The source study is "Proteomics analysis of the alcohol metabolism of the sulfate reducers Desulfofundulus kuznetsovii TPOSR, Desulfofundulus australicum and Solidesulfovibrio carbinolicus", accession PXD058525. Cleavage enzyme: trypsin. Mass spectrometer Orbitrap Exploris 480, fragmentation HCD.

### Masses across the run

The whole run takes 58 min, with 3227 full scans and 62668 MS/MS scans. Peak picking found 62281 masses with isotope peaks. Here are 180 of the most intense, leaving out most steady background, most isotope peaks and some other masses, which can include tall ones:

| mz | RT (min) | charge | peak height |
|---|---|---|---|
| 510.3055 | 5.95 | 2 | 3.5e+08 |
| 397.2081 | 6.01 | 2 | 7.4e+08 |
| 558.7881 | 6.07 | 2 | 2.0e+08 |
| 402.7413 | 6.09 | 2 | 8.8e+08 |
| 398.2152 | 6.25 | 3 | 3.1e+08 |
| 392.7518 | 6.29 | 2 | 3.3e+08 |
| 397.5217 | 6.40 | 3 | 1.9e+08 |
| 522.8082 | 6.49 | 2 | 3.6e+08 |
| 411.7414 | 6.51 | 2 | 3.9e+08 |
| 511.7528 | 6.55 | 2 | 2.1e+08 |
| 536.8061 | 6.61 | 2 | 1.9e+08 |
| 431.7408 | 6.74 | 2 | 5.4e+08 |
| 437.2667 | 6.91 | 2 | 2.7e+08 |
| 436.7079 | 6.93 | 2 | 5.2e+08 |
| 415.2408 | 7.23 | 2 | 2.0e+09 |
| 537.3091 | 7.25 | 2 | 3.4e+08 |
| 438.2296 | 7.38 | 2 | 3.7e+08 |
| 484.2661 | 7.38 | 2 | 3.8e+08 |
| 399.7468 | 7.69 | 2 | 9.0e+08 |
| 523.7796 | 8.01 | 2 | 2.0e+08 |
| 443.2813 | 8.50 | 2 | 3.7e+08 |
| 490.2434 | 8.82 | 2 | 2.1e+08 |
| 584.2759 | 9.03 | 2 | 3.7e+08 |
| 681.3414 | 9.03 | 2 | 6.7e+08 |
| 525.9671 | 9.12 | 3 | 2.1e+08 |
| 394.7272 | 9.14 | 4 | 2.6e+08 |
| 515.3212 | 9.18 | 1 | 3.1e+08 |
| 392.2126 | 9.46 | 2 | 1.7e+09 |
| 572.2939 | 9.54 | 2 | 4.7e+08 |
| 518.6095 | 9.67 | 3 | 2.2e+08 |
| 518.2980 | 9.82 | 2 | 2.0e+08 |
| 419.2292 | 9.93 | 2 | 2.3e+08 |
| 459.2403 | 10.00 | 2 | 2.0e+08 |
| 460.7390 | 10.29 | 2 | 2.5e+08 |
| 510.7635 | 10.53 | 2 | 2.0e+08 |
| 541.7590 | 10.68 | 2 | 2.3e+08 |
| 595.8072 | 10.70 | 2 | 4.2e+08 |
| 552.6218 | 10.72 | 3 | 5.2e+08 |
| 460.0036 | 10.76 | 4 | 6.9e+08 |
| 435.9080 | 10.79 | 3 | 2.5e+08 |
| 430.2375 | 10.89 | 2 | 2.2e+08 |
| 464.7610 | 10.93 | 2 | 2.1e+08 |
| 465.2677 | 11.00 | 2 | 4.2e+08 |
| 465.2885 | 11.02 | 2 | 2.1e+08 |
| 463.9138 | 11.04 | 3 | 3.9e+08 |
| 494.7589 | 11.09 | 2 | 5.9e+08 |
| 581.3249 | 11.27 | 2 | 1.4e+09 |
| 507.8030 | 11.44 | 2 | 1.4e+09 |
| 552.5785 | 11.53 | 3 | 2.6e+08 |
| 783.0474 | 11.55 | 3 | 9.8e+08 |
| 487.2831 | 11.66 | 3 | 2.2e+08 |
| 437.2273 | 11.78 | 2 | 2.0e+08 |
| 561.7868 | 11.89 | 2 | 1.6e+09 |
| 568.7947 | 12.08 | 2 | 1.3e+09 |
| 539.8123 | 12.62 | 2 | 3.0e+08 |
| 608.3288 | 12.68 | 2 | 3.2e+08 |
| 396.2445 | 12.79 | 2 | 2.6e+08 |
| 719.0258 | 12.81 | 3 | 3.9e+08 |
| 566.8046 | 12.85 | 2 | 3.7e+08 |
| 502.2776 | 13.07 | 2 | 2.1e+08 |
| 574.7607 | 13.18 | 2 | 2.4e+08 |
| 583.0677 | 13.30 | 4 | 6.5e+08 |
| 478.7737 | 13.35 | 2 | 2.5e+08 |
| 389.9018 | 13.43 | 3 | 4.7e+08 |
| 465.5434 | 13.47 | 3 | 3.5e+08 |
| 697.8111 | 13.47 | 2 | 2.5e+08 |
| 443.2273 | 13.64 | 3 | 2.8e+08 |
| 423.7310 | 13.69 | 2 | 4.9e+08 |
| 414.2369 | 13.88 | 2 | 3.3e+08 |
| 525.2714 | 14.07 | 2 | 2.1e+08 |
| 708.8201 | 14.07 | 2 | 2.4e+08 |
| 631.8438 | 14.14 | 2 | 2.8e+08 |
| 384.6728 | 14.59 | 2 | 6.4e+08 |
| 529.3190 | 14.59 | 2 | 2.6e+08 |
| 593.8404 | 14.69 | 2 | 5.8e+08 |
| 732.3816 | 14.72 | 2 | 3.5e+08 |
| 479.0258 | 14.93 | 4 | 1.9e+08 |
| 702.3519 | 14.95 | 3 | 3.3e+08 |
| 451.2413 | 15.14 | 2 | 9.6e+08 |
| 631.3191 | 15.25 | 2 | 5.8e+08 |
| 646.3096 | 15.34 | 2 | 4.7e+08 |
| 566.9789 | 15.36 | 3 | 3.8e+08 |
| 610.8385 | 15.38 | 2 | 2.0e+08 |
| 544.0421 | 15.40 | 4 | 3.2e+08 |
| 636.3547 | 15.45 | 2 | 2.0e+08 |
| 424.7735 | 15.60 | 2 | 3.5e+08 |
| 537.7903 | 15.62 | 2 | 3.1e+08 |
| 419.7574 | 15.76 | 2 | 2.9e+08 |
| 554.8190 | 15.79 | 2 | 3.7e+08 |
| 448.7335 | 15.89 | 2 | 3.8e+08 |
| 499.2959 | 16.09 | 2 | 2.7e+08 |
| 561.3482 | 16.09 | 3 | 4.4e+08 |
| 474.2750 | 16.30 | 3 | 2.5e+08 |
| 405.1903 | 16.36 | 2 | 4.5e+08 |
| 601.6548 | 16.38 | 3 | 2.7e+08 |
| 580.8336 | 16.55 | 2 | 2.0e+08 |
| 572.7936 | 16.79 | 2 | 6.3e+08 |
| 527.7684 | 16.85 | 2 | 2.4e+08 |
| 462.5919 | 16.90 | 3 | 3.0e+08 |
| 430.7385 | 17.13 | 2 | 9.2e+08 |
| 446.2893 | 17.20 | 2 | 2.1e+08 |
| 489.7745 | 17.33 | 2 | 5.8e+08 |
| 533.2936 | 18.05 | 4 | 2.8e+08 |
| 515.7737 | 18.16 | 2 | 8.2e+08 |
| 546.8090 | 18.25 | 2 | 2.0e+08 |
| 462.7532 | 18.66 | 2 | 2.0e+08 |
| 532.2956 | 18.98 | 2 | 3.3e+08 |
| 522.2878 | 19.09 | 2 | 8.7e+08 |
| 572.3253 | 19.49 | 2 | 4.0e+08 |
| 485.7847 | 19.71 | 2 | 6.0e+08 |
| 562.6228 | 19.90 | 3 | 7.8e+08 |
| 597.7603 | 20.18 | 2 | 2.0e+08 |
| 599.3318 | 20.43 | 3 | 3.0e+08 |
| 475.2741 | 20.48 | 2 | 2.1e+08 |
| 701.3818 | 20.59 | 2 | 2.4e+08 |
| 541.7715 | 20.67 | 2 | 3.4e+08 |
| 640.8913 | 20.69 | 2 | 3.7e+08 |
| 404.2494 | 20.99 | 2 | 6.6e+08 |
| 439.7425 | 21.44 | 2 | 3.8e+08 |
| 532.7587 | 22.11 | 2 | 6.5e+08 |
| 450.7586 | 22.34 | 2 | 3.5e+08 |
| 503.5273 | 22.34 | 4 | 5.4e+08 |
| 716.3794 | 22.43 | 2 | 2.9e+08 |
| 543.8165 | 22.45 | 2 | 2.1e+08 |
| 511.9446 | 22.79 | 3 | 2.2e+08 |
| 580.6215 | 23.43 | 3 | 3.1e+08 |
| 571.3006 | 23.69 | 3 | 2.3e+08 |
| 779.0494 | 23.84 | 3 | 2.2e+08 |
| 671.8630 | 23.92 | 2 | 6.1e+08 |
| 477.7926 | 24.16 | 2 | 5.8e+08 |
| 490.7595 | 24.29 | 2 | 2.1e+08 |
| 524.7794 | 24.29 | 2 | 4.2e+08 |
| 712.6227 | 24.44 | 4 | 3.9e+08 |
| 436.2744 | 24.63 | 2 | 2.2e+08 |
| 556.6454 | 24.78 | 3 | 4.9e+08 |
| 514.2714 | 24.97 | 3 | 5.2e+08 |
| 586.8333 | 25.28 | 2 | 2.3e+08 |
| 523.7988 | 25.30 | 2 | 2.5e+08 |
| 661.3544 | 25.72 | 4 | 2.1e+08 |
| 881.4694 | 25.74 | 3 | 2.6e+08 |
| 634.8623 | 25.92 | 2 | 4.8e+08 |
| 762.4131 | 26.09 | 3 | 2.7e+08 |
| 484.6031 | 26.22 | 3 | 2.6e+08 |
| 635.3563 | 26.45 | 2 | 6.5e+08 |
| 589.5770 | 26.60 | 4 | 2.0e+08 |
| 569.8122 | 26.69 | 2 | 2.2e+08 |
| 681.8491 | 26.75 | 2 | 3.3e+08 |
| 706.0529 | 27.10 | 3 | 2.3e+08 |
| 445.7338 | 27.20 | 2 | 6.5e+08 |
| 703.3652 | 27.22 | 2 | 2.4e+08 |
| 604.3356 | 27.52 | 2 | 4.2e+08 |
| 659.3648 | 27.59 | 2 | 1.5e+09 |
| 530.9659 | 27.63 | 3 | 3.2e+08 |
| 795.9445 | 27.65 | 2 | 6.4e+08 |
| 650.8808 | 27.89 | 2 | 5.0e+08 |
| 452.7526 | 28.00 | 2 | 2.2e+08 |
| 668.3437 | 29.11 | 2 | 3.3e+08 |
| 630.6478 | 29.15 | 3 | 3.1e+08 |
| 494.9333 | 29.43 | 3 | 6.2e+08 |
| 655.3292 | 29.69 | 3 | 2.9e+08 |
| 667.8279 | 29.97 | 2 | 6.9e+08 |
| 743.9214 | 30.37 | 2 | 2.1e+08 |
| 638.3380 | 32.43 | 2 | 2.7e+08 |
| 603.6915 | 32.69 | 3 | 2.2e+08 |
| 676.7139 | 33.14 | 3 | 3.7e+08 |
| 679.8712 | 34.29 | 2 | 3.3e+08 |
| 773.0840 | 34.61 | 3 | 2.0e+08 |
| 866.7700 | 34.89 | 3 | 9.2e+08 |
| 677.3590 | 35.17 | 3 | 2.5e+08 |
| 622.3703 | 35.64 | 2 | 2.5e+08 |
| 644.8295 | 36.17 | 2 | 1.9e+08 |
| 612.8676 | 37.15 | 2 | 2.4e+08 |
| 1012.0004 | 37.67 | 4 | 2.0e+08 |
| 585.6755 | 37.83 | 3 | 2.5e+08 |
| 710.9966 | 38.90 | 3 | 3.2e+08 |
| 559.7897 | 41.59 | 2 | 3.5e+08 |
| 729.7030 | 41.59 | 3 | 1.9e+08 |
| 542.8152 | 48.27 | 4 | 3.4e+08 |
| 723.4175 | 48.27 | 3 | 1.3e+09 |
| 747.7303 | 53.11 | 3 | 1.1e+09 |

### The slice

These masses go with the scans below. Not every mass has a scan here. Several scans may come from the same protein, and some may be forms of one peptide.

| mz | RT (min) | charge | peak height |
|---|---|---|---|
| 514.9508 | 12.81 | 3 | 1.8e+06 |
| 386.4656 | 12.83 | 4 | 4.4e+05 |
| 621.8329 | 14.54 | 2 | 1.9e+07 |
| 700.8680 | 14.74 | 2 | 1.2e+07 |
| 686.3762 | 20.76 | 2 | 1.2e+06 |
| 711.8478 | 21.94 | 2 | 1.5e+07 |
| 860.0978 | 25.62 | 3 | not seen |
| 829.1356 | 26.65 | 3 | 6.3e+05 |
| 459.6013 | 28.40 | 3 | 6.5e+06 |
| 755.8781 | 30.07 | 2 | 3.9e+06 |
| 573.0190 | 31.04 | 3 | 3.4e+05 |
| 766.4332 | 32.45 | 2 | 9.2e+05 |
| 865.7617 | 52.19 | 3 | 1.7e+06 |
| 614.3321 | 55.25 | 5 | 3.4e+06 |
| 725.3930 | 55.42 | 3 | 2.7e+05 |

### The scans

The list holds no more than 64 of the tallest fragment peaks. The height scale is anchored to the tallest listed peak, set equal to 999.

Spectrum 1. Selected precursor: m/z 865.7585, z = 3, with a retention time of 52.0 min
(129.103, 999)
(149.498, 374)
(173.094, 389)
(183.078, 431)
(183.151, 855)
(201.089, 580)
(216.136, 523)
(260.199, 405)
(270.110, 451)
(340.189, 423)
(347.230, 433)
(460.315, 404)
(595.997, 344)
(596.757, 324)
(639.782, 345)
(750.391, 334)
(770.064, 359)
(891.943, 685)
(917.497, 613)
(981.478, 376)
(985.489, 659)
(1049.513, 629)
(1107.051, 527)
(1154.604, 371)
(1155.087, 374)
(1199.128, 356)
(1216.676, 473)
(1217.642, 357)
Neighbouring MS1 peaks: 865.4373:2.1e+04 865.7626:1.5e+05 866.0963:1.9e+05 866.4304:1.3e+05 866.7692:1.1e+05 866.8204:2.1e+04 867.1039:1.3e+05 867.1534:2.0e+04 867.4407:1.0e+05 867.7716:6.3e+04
Possible identities:
- EASPIEWWDQHWIDDNILSKL (confidence 90%)
Fragment assignments: 173.094 [a2], 183.078 [b2-H2O], 201.089 [b2], 216.136 [internal SK], 260.199 [y2], 270.110 [b3-H2O], 340.189 [internal PIE], 347.230 [y3], 460.315 [y4], 891.943 [y14++], 917.497 [y8], 1049.513 [y16++], 1216.676 [y10]

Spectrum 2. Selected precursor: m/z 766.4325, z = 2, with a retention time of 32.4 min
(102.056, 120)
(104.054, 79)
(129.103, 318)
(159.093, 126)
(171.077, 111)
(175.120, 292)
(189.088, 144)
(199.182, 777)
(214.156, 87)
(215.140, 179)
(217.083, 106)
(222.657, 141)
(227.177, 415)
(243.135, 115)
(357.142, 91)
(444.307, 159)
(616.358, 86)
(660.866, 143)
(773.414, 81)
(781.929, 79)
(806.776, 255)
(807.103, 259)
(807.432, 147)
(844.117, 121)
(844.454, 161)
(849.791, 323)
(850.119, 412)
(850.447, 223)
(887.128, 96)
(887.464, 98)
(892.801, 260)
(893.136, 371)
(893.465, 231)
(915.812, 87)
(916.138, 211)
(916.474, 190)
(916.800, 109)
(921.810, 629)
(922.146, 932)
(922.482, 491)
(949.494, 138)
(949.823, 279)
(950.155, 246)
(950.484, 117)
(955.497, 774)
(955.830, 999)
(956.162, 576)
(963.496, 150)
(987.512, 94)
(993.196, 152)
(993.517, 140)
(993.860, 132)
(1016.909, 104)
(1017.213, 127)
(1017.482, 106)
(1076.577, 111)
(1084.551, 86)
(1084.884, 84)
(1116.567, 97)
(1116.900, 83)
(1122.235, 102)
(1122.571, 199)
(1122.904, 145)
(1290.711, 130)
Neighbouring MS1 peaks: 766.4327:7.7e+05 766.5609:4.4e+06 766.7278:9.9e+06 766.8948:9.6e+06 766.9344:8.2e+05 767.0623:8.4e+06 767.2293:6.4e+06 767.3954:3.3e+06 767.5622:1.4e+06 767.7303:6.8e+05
Possible identities:
- QITLLDAAYATPVR (confidence 65%)
Fragment assignments: 175.120 [y1], 214.156 [a2], 963.496 [y9], 1076.577 [y10], 1290.711 [y12]

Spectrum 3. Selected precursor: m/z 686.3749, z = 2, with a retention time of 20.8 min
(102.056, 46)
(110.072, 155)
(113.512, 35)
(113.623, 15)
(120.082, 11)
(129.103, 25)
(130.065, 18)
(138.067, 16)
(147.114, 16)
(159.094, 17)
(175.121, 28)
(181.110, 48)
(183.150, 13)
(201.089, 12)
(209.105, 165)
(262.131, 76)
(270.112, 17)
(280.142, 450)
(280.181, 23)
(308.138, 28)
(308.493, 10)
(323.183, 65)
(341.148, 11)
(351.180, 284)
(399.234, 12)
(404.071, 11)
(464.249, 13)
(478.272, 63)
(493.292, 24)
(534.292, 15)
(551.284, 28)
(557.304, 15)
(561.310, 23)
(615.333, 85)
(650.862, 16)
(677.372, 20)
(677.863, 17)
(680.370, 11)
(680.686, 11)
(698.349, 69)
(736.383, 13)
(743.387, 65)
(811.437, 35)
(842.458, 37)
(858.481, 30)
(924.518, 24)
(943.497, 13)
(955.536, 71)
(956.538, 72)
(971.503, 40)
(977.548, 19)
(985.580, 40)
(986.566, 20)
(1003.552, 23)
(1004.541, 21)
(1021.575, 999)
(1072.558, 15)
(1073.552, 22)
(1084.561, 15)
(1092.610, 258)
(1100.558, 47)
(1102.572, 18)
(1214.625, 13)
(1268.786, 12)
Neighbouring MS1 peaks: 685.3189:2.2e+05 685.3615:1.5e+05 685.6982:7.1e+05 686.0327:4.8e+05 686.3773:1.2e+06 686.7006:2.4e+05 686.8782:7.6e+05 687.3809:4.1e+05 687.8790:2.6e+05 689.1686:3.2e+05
Possible identities:
- AAHAPLLFSTTSR (confidence 99%)
Fragment assignments: 110.072 [imm H], 120.082 [imm F], 175.121 [y1], 181.110 [internal AH-CO], 209.105 [internal AH], 262.131 [b3-H2O], 280.142 [b3], 323.183 [a4], 351.180 [b4], 464.249 [y4], 551.284 [y5], 561.310 [b6], 615.333 [y11++], 650.862 [y12++], 677.372 [precursor-H2O++], 677.863 [precursor-NH3++], 698.349 [y6], 811.437 [y7], 924.518 [y8], 1003.552 [y9-H2O], 1004.541 [y9-NH3], 1021.575 [y9], 1092.610 [y10]

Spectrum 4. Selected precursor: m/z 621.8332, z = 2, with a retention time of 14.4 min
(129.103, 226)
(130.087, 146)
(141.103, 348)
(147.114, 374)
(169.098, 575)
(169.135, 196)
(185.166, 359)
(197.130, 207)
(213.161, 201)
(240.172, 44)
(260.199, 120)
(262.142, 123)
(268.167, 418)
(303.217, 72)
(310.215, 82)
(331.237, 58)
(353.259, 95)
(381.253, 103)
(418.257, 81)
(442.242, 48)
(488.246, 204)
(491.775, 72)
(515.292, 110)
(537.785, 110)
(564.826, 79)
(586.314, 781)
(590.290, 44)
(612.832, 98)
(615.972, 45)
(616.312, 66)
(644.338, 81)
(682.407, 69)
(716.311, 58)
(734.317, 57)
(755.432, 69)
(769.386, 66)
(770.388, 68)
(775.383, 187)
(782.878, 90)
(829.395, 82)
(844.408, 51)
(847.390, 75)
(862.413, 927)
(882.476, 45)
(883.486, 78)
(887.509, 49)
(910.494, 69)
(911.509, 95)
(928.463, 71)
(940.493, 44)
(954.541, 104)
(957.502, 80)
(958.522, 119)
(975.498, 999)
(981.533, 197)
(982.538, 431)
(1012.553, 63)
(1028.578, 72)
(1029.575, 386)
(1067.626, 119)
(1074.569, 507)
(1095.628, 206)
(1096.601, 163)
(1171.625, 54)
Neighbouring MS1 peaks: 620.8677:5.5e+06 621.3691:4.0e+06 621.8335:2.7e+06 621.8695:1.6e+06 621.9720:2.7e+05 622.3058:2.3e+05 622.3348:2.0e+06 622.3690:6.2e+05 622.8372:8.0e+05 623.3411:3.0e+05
Possible identities:
- APVLSMRPEDK (confidence 99%)
Fragment assignments: 129.103 [y1-H2O], 130.087 [y1-NH3], 141.103 [a2], 147.114 [y1], 169.098 [b2], 169.135 [internal PV-CO], 197.130 [internal PV], 240.172 [a3], 262.142 [y2], 268.167 [b3], 310.215 [internal PVL], 353.259 [a4], 381.253 [b4], 488.246 [y8++], 537.785 [y9++], 586.314 [y10++], 612.832 [precursor-H2O++], 644.338 [y5], 755.432 [b7], 775.383 [y6], 844.408 [y7-H2O], 862.413 [y7], 975.498 [y8], 981.533 [b9], 1074.569 [y9], 1171.625 [y10]
Another precursor seems to contribute: LVAAGRNPMAIK/2 at m/z 620.87, with 213.161 [b2], 260.199 [y2], 331.237 [y3], 682.407 [b7], 910.494 [b9], 1028.578 [y10]

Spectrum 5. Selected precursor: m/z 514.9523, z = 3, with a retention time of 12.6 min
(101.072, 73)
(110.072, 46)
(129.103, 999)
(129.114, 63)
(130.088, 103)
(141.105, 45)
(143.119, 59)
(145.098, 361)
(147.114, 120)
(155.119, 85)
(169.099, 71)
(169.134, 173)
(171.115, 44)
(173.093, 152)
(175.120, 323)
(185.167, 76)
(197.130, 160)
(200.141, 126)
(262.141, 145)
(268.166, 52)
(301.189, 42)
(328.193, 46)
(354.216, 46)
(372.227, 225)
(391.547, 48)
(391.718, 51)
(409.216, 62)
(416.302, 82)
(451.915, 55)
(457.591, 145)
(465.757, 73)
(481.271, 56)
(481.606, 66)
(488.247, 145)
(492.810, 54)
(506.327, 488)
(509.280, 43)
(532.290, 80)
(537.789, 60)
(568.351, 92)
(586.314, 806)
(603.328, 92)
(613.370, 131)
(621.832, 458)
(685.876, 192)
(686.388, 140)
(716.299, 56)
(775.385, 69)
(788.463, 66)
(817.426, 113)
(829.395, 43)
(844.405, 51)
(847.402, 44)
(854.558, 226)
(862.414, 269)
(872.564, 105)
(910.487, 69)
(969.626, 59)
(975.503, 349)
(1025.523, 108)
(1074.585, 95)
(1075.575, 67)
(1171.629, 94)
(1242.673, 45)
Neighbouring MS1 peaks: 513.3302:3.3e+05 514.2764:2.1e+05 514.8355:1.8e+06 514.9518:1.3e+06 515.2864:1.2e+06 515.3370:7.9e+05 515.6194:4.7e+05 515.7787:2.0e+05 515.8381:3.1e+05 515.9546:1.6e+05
Compared with scan 4, the neutral mass is about 300.18 Da heavier. Shared peaks include that scan's y2, y6, y7, y8, y8++, y9++, y10 and y10++. Shifted by that mass: scan 4's b3 to 568.351 (b6 here).
Possible identities:
- TAKAPVLSMRPEDK (confidence 99%)
Fragment assignments: 129.103 [y1-H2O], 129.114 [imm R], 130.088 [y1-NH3], 141.105 [internal AP-CO], 145.098 [a2], 147.114 [y1], 169.099 [internal AP], 169.134 [internal PV-CO], 173.093 [b2], 197.130 [internal PV], 200.141 [internal AK], 262.141 [y2], 268.166 [internal APV], 301.189 [b3], 354.216 [b4-H2O], 372.227 [b4], 457.591 [y12+++], 481.271 [y13+++], 481.606 [y13+++ isotope], 488.247 [y8++], 509.280 [precursor-NH3+++], 537.789 [y9++], 568.351 [b6], 586.314 [y10++], 621.832 [y11++], 685.876 [y12++], 775.385 [y6], 844.405 [y7-H2O], 862.414 [y7], 975.503 [y8], 1171.629 [y10], 1242.673 [y11]

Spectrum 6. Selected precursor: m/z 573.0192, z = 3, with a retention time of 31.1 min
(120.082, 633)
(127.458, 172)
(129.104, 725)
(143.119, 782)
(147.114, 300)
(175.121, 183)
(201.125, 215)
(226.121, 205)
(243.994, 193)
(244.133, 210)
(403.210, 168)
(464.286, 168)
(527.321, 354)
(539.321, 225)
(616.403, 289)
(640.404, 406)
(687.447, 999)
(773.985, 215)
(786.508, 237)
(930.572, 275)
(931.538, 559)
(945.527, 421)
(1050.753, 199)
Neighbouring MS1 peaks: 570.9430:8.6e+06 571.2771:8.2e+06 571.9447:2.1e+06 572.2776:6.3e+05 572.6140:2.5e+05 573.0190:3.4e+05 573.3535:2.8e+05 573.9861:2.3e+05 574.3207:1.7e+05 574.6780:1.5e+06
Possible identities:
- GIDKILFGSVAEKVIK (confidence 90%)
Fragment assignments: 120.082 [imm F], 129.104 [y1-H2O], 143.119 [a2], 147.114 [y1], 527.321 [b5], 539.321 [y10++], 616.403 [y5], 640.404 [b6], 687.447 [y6], 786.508 [y7], 930.572 [y9], 931.538 [b9]

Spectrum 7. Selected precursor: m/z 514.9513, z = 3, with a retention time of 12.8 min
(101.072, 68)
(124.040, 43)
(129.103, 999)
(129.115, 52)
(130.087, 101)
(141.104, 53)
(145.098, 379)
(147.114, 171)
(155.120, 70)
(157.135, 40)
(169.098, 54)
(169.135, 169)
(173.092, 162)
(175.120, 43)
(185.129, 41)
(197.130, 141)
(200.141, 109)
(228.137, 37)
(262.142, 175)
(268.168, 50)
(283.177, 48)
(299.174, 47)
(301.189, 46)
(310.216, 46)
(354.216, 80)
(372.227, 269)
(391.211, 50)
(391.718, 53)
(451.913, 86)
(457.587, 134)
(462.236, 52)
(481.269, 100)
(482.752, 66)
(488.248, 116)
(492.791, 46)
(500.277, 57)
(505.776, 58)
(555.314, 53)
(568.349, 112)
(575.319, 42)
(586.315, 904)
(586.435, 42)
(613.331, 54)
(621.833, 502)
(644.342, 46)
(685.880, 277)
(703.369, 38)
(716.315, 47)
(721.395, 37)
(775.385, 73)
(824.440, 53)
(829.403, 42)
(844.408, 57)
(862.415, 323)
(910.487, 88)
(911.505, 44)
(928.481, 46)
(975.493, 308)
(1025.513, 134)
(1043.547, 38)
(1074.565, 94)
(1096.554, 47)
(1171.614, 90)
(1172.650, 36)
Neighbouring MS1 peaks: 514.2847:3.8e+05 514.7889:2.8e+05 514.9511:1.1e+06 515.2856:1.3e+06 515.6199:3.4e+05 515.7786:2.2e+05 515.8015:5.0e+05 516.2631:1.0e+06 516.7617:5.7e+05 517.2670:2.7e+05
The same precursor as scan 5 and at about the same time. The peaks in common include scan 5's y8, y8++, y10, y10++, y11++, y12++, y12+++ and y13+++.
Possible identities:
- TAKAPVLSMRPEDK (confidence 99%)
Fragment assignments: 129.103 [y1-H2O], 129.115 [imm R], 130.087 [y1-NH3], 141.104 [internal AP-CO], 145.098 [a2], 147.114 [y1], 169.098 [internal AP], 169.135 [internal PV-CO], 173.092 [b2], 197.130 [internal PV], 200.141 [internal AK], 262.142 [y2], 268.168 [internal APV], 283.177 [b3-H2O], 301.189 [b3], 310.216 [internal PVL], 354.216 [b4-H2O], 372.227 [b4], 457.587 [y12+++], 481.269 [y13+++], 488.248 [y8++], 568.349 [b6], 586.315 [y10++], 621.833 [y11++], 644.342 [y5], 685.880 [y12++], 721.395 [y13++], 775.385 [y6], 844.408 [y7-H2O], 862.415 [y7], 975.493 [y8], 1074.565 [y9], 1171.614 [y10]

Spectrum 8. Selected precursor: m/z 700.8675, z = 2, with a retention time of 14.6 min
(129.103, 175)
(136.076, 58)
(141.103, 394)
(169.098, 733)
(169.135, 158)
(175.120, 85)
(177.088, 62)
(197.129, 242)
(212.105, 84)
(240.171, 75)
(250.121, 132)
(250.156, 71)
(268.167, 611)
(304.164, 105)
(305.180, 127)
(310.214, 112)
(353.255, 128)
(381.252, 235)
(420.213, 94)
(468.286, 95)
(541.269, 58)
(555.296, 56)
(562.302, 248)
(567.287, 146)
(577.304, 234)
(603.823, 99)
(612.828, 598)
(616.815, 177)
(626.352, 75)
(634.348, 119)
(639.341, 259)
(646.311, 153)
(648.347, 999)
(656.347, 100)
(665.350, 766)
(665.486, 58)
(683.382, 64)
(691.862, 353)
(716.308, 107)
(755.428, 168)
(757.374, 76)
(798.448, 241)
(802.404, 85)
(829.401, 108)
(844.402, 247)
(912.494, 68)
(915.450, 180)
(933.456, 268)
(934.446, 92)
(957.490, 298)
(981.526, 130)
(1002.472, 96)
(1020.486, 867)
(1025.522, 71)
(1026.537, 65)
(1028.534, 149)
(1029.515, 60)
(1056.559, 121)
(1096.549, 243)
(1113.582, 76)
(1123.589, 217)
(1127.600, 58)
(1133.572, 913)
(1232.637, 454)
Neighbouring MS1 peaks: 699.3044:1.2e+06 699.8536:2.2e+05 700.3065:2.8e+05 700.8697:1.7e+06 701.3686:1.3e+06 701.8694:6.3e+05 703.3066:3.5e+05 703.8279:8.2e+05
Relative to scan 4, this peptide measures about 158.07 Da heavier. Shared peaks include scan 4's b2, b3, b4, b7 and b9. Moved by the same mass: that scan's y1 to 305.180 (y3 here), y2 to 420.213 (y4 here), y5 to 802.404 (y7 here), y6 to 933.456 (y8 here), y7 to 1020.486 (y9 here).
Possible identities:
- APVLSMRPEDKAS (confidence 99%)
Fragment assignments: 141.103 [a2], 169.098 [b2], 169.135 [internal PV-CO], 177.088 [y2], 197.129 [internal PV], 240.171 [a3], 250.156 [b3-H2O], 268.167 [b3], 305.180 [y3], 310.214 [internal PVL], 353.255 [a4], 381.252 [b4], 420.213 [y4], 468.286 [b5], 541.269 [internal PEDKA], 567.287 [y10++], 603.823 [b11-H2O++], 612.828 [b11++], 616.815 [y11++], 639.341 [b12-H2O++], 646.311 [y6], 648.347 [b12++], 656.347 [y12-H2O++], 665.350 [y12++], 691.862 [precursor-H2O++], 755.428 [b7], 802.404 [y7], 915.450 [y8-H2O], 933.456 [y8], 981.526 [b9], 1002.472 [y9-H2O], 1020.486 [y9], 1096.549 [b10], 1133.572 [y10], 1232.637 [y11]

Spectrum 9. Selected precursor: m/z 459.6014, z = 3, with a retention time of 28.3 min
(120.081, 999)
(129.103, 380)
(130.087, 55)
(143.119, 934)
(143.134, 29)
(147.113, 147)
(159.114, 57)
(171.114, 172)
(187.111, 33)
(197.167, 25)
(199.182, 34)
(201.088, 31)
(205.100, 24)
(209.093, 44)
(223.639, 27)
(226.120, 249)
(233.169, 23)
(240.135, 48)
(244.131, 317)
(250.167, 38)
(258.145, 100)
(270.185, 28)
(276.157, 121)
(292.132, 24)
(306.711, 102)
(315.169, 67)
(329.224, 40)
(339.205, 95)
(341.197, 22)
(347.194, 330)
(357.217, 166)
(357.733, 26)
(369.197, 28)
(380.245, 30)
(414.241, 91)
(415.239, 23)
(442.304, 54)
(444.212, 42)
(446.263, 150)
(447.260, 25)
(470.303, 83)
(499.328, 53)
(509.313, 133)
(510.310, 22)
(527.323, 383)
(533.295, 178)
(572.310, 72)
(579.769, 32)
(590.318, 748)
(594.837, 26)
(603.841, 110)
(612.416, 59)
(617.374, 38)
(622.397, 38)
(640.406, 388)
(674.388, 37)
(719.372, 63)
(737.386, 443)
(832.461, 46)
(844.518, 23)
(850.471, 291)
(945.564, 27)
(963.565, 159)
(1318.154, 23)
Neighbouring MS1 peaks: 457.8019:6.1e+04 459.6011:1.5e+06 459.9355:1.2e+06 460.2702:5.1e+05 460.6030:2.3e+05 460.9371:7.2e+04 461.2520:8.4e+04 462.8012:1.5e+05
Compared with scan 6, this peptide measures about 340.25 Da lighter. Recurring here: scan 6's b5, b6 and y1. Shifted by that mass, divided by the ion's charge: scan 6's y5 to 276.157 (y2 here), y6 to 347.194 (y3 here), y7 to 446.263 (y4 here), y9 to 590.318 (y6 here), y10++ to 369.197 (y7++ here).
Possible identities:
- GIDKILFGSVAEK (confidence 99%)
Fragment assignments: 120.081 [imm F], 129.103 [y1-H2O], 130.087 [y1-NH3], 143.119 [a2], 147.113 [y1], 171.114 [b2], 201.088 [internal AE], 205.100 [internal FG], 244.131 [internal DK], 258.145 [a3], 276.157 [y2], 292.132 [internal FGS], 315.169 [internal GSVA], 347.194 [y3], 357.217 [internal IDK], 369.197 [y7++], 414.241 [b4], 446.263 [y4], 470.303 [internal IDKI], 499.328 [a5], 509.313 [b5-H2O], 527.323 [b5], 533.295 [y5], 572.310 [y6-H2O], 590.318 [y6], 594.837 [y11-H2O++], 603.841 [y11++], 622.397 [b6-H2O], 640.406 [b6], 719.372 [y7-H2O], 737.386 [y7], 832.461 [y8-H2O], 850.471 [y8], 963.565 [y9]

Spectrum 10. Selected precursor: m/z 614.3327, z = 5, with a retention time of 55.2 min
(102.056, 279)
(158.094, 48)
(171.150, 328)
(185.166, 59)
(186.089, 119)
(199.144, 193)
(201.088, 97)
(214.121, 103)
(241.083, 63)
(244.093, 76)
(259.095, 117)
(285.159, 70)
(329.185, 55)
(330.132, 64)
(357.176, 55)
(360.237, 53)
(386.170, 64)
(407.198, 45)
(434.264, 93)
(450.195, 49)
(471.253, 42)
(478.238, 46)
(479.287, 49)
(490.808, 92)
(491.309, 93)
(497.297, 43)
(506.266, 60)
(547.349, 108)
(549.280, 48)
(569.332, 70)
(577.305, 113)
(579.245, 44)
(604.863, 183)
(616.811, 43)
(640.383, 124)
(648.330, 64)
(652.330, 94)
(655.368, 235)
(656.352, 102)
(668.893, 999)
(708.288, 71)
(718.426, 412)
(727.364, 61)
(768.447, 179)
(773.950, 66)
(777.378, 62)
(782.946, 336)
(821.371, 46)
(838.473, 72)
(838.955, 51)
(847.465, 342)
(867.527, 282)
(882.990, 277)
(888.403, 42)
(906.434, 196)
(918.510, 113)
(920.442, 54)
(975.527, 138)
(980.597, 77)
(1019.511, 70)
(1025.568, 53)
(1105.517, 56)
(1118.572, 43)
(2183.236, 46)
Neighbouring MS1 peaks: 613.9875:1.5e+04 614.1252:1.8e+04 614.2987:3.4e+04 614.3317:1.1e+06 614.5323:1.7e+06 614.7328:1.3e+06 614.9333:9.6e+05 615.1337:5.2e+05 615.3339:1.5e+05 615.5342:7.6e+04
Possible identities:
- VVSGYAAEEIVNAAEEVGADLIVLGTHGRK (confidence 99%)
Fragment assignments: 102.056 [imm E], 158.094 [internal NA-CO], 171.150 [a2], 186.089 [internal NA], 199.144 [b2], 201.088 [internal AE], 214.121 [internal VN], 241.083 [internal EE-H2O], 244.093 [internal GAD], 259.095 [internal EE], 285.159 [internal VNA], 330.132 [internal AEE], 357.176 [internal EVGA], 360.237 [y3], 386.170 [internal NAAE], 407.198 [internal VSGY], 434.264 [y8++], 479.287 [y14+++], 490.808 [y9++], 491.309 [y9++ isotope], 497.297 [y4], 506.266 [b5], 547.349 [y10++], 577.305 [b6], 604.863 [y11++], 640.383 [y12++], 648.330 [b7], 655.368 [y6], 668.893 [y13++], 718.426 [y14++], 768.447 [y7], 773.950 [y15-H2O++], 777.378 [b8], 782.946 [y15++], 838.473 [y16-H2O++], 838.955 [y16-NH3++], 847.465 [y16++], 867.527 [y8], 882.990 [y17++], 888.403 [b9-H2O], 906.434 [b9], 918.510 [y18++], 975.527 [y19++], 980.597 [y9], 1019.511 [b10], 1118.572 [b11]

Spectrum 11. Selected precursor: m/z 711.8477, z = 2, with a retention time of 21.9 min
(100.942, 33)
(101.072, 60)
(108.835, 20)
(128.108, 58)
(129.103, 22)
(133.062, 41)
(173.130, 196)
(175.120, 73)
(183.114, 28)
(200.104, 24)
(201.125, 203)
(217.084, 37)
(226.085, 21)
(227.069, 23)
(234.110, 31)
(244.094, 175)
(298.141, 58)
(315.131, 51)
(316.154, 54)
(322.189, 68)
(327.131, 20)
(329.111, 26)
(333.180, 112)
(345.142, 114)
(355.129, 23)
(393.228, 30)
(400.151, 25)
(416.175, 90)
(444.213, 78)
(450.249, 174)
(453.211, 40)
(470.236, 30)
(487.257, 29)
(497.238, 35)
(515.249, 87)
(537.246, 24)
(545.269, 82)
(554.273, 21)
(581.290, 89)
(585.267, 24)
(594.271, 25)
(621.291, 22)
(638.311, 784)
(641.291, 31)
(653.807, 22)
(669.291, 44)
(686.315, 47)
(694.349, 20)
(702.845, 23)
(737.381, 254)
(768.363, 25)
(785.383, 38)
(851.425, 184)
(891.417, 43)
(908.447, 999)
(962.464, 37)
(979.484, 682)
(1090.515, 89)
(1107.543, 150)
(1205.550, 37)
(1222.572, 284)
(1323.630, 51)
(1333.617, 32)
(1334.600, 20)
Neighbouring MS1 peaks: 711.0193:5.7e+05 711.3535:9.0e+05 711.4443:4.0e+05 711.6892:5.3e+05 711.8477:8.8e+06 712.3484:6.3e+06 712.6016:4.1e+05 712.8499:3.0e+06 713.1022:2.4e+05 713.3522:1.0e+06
Possible identities:
- VTDQAGNVGMGAFR (confidence 99%)
Fragment assignments: 101.072 [imm Q], 173.130 [a2], 175.120 [y1], 183.114 [b2-H2O], 200.104 [internal QA], 201.125 [b2], 217.084 [internal TD], 244.094 [internal DQ], 298.141 [b3-H2O], 315.131 [internal DQA], 316.154 [b3], 322.189 [y2], 327.131 [internal TDQ-H2O], 345.142 [internal TDQ], 393.228 [y3], 444.213 [b4], 450.249 [y4], 487.257 [a5], 497.238 [b5-H2O], 515.249 [b5], 554.273 [y11++], 581.290 [y5], 621.291 [y6-NH3], 638.311 [y6], 653.807 [y13-NH3++], 669.291 [b7-NH3], 686.315 [b7], 702.845 [precursor-H2O++], 737.381 [y7], 768.363 [b8-NH3], 785.383 [b8], 851.425 [y8], 891.417 [y9-NH3], 908.447 [y9], 962.464 [y10-NH3], 979.484 [y10], 1090.515 [y11-NH3], 1107.543 [y11], 1205.550 [y12-NH3], 1222.572 [y12], 1323.630 [y13]

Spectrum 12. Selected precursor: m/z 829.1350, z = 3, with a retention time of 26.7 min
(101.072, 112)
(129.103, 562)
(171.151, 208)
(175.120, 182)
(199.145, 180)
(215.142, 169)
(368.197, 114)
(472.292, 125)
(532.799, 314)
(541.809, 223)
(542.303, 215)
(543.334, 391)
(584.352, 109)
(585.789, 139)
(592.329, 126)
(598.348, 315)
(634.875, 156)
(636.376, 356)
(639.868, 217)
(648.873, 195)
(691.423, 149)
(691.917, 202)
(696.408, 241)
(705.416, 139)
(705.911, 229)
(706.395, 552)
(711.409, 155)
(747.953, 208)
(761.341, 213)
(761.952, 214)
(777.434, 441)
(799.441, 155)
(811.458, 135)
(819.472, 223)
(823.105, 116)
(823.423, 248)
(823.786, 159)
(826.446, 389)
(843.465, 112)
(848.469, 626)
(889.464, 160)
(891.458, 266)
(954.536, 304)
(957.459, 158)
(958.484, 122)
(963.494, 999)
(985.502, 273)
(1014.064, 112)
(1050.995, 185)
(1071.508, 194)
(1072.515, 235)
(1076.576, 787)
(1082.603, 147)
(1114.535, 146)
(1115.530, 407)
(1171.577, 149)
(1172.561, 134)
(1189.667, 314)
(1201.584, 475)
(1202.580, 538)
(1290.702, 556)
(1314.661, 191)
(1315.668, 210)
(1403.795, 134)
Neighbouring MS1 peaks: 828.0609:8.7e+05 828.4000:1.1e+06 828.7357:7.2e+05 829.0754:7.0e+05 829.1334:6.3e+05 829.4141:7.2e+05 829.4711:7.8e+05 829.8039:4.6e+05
Possible identities:
- VVVRQEDKQITLLDAAYATPVR (confidence 99%)
Fragment assignments: 101.072 [imm Q], 171.151 [a2], 175.120 [y1], 199.145 [b2], 215.142 [internal IT], 472.292 [y4], 532.799 [b9-H2O++], 541.809 [b9++], 543.334 [y5], 598.348 [b10++], 639.868 [b11-H2O++], 648.873 [b11++], 696.408 [b12-H2O++], 705.416 [b12++], 705.911 [b12++ isotope], 706.395 [y6], 711.409 [b6], 761.952 [b13++], 777.434 [y7], 819.472 [b14++], 826.446 [b7], 848.469 [y8], 954.536 [b8], 963.494 [y9], 1076.576 [y10], 1082.603 [b9], 1189.667 [y11], 1290.702 [y12], 1403.795 [y13]

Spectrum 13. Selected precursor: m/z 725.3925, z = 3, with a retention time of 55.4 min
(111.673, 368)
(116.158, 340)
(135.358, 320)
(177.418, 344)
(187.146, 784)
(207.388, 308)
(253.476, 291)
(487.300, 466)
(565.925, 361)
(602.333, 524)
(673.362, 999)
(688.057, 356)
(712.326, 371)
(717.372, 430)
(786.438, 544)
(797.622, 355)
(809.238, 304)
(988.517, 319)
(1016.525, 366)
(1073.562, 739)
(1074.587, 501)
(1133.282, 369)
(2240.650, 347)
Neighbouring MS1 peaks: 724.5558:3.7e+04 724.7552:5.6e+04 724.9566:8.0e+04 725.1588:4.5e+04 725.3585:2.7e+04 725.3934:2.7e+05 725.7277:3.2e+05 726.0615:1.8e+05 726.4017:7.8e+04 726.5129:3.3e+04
Possible identities:
- FALGGAEALASIGETLADALQR (confidence 90%)
Fragment assignments: 487.300 [y4], 602.333 [y5], 673.362 [y6], 786.438 [y7], 988.517 [b11], 1016.525 [y9], 1073.562 [y10]

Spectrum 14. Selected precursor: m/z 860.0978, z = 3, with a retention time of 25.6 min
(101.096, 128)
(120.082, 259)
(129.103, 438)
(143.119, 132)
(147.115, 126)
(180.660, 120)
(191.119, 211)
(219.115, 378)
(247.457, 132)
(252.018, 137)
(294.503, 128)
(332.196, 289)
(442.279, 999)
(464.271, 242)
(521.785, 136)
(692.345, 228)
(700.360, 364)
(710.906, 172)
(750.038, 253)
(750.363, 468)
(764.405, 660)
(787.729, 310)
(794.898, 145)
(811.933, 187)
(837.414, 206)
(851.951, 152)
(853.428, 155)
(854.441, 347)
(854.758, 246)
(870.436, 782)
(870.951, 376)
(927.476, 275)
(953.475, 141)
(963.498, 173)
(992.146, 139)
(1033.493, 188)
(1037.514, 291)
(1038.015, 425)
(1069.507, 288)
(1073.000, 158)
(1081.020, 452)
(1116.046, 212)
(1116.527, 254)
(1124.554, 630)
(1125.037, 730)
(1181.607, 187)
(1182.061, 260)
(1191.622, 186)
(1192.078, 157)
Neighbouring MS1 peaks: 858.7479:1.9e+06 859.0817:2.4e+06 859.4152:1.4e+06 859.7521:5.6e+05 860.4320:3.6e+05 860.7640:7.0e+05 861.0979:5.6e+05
Possible identities: unidentified

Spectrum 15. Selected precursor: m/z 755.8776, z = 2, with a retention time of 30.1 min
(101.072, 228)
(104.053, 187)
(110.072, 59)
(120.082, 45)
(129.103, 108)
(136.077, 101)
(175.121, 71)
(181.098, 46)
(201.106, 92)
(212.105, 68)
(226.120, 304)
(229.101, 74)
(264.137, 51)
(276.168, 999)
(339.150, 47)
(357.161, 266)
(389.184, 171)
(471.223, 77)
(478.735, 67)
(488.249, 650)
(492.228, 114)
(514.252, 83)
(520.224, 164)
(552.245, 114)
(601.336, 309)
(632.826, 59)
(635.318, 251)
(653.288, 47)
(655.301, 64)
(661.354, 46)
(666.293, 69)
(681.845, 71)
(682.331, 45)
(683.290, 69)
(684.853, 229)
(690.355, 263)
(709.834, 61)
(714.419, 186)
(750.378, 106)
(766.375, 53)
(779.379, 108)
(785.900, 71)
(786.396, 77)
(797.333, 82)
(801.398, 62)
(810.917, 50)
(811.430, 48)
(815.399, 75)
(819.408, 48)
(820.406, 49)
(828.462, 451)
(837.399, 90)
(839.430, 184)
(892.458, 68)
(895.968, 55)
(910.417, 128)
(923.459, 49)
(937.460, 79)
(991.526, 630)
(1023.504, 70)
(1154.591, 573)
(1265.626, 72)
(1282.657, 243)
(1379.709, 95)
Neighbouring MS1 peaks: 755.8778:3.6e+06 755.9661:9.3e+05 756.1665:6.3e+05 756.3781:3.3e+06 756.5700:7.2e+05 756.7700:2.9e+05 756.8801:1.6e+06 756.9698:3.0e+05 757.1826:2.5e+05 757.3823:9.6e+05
Possible identities:
- MPQYYNIIPDTR (confidence 99%)
Fragment assignments: 101.072 [imm Q], 104.053 [imm M], 136.077 [imm Y], 175.121 [y1], 201.106 [a2], 226.120 [internal PQ], 229.101 [b2], 276.168 [y2], 339.150 [b3-H2O], 357.161 [b3], 389.184 [internal PQY], 471.223 [y4-NH3], 488.249 [y4], 492.228 [a4], 520.224 [b4], 552.245 [internal PQYY], 601.336 [y5], 632.826 [y10-H2O++], 666.293 [internal PQYYN], 681.845 [y11-NH3++], 683.290 [b5], 690.355 [y11++], 714.419 [y6], 779.379 [internal PQYYNI], 797.333 [b6], 811.430 [y7-NH3], 828.462 [y7], 910.417 [b7], 991.526 [y8], 1023.504 [b8], 1154.591 [y9], 1265.626 [y10-NH3], 1282.657 [y10], 1379.709 [y11]

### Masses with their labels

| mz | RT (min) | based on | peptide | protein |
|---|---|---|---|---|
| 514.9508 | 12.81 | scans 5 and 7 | TAKAPVLSMRPEDK | Universal stress protein (A0A4P6HJC6) |
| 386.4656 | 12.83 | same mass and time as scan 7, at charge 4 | TAKAPVLSMRPEDK | Universal stress protein (A0A4P6HJC6) |
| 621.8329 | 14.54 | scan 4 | APVLSMRPEDK | Universal stress protein (A0A4P6HJC6) |
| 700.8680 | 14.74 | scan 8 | APVLSMRPEDKAS | Universal stress protein (A0A4P6HJC6) |
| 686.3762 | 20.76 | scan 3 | AAHAPLLFSTTSR | N-formylglutamate amidohydrolase (A0A4P6HNS4) |
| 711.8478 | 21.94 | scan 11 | VTDQAGNVGMGAFR | M23 family peptidase (A0A4V0YR00) |
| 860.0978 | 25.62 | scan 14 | unknown | - |
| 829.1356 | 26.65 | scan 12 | VVVRQEDKQITLLDAAYATPVR | M23 family peptidase (A0A4V0YR00) |
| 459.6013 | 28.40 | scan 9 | GIDKILFGSVAEK | Universal stress protein (A0A4P6HJC6) |
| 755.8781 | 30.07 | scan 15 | MPQYYNIIPDTR | M23 family peptidase (A0A4V0YR00) |
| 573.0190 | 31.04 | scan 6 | GIDKILFGSVAEKVIK | Universal stress protein (A0A4P6HJC6) |
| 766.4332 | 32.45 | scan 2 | QITLLDAAYATPVR (uncertain) | M23 family peptidase (A0A4V0YR00), if the peptide is right |
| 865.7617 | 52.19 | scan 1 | EASPIEWWDQHWIDDNILSKL | M23 family peptidase (A0A4V0YR00) |
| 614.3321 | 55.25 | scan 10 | VVSGYAAEEIVNAAEEVGADLIVLGTHGRK | Universal stress protein (A0A4P6HJC6) |
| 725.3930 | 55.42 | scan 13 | FALGGAEALASIGETLADALQR | N-formylglutamate amidohydrolase (A0A4P6HNS4) |

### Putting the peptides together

- Scans 1, 11, 12 and 15: 4 peptides of M23 family peptidase (C3Y92_12880, A0A4V0YR00, Solidesulfovibrio carbinolicus). These scans cover residues 63-84, 205-218, 242-253 and 412-432 of its 432 residues. Scan 2 may belong here too.
- Scans 3 and 13: 2 peptides of N-formylglutamate amidohydrolase (C3Y92_10890, A0A4P6HNS4, Solidesulfovibrio carbinolicus). These scans cover residues 53-65 and 209-230 of its 239 residues.
- Scans 4, 5, 6, 7, 8, 9 and 10: 6 peptides of Universal stress protein (C3Y92_08145, A0A4P6HJC6, Solidesulfovibrio carbinolicus). These scans cover residues 89-150 of its 150 residues.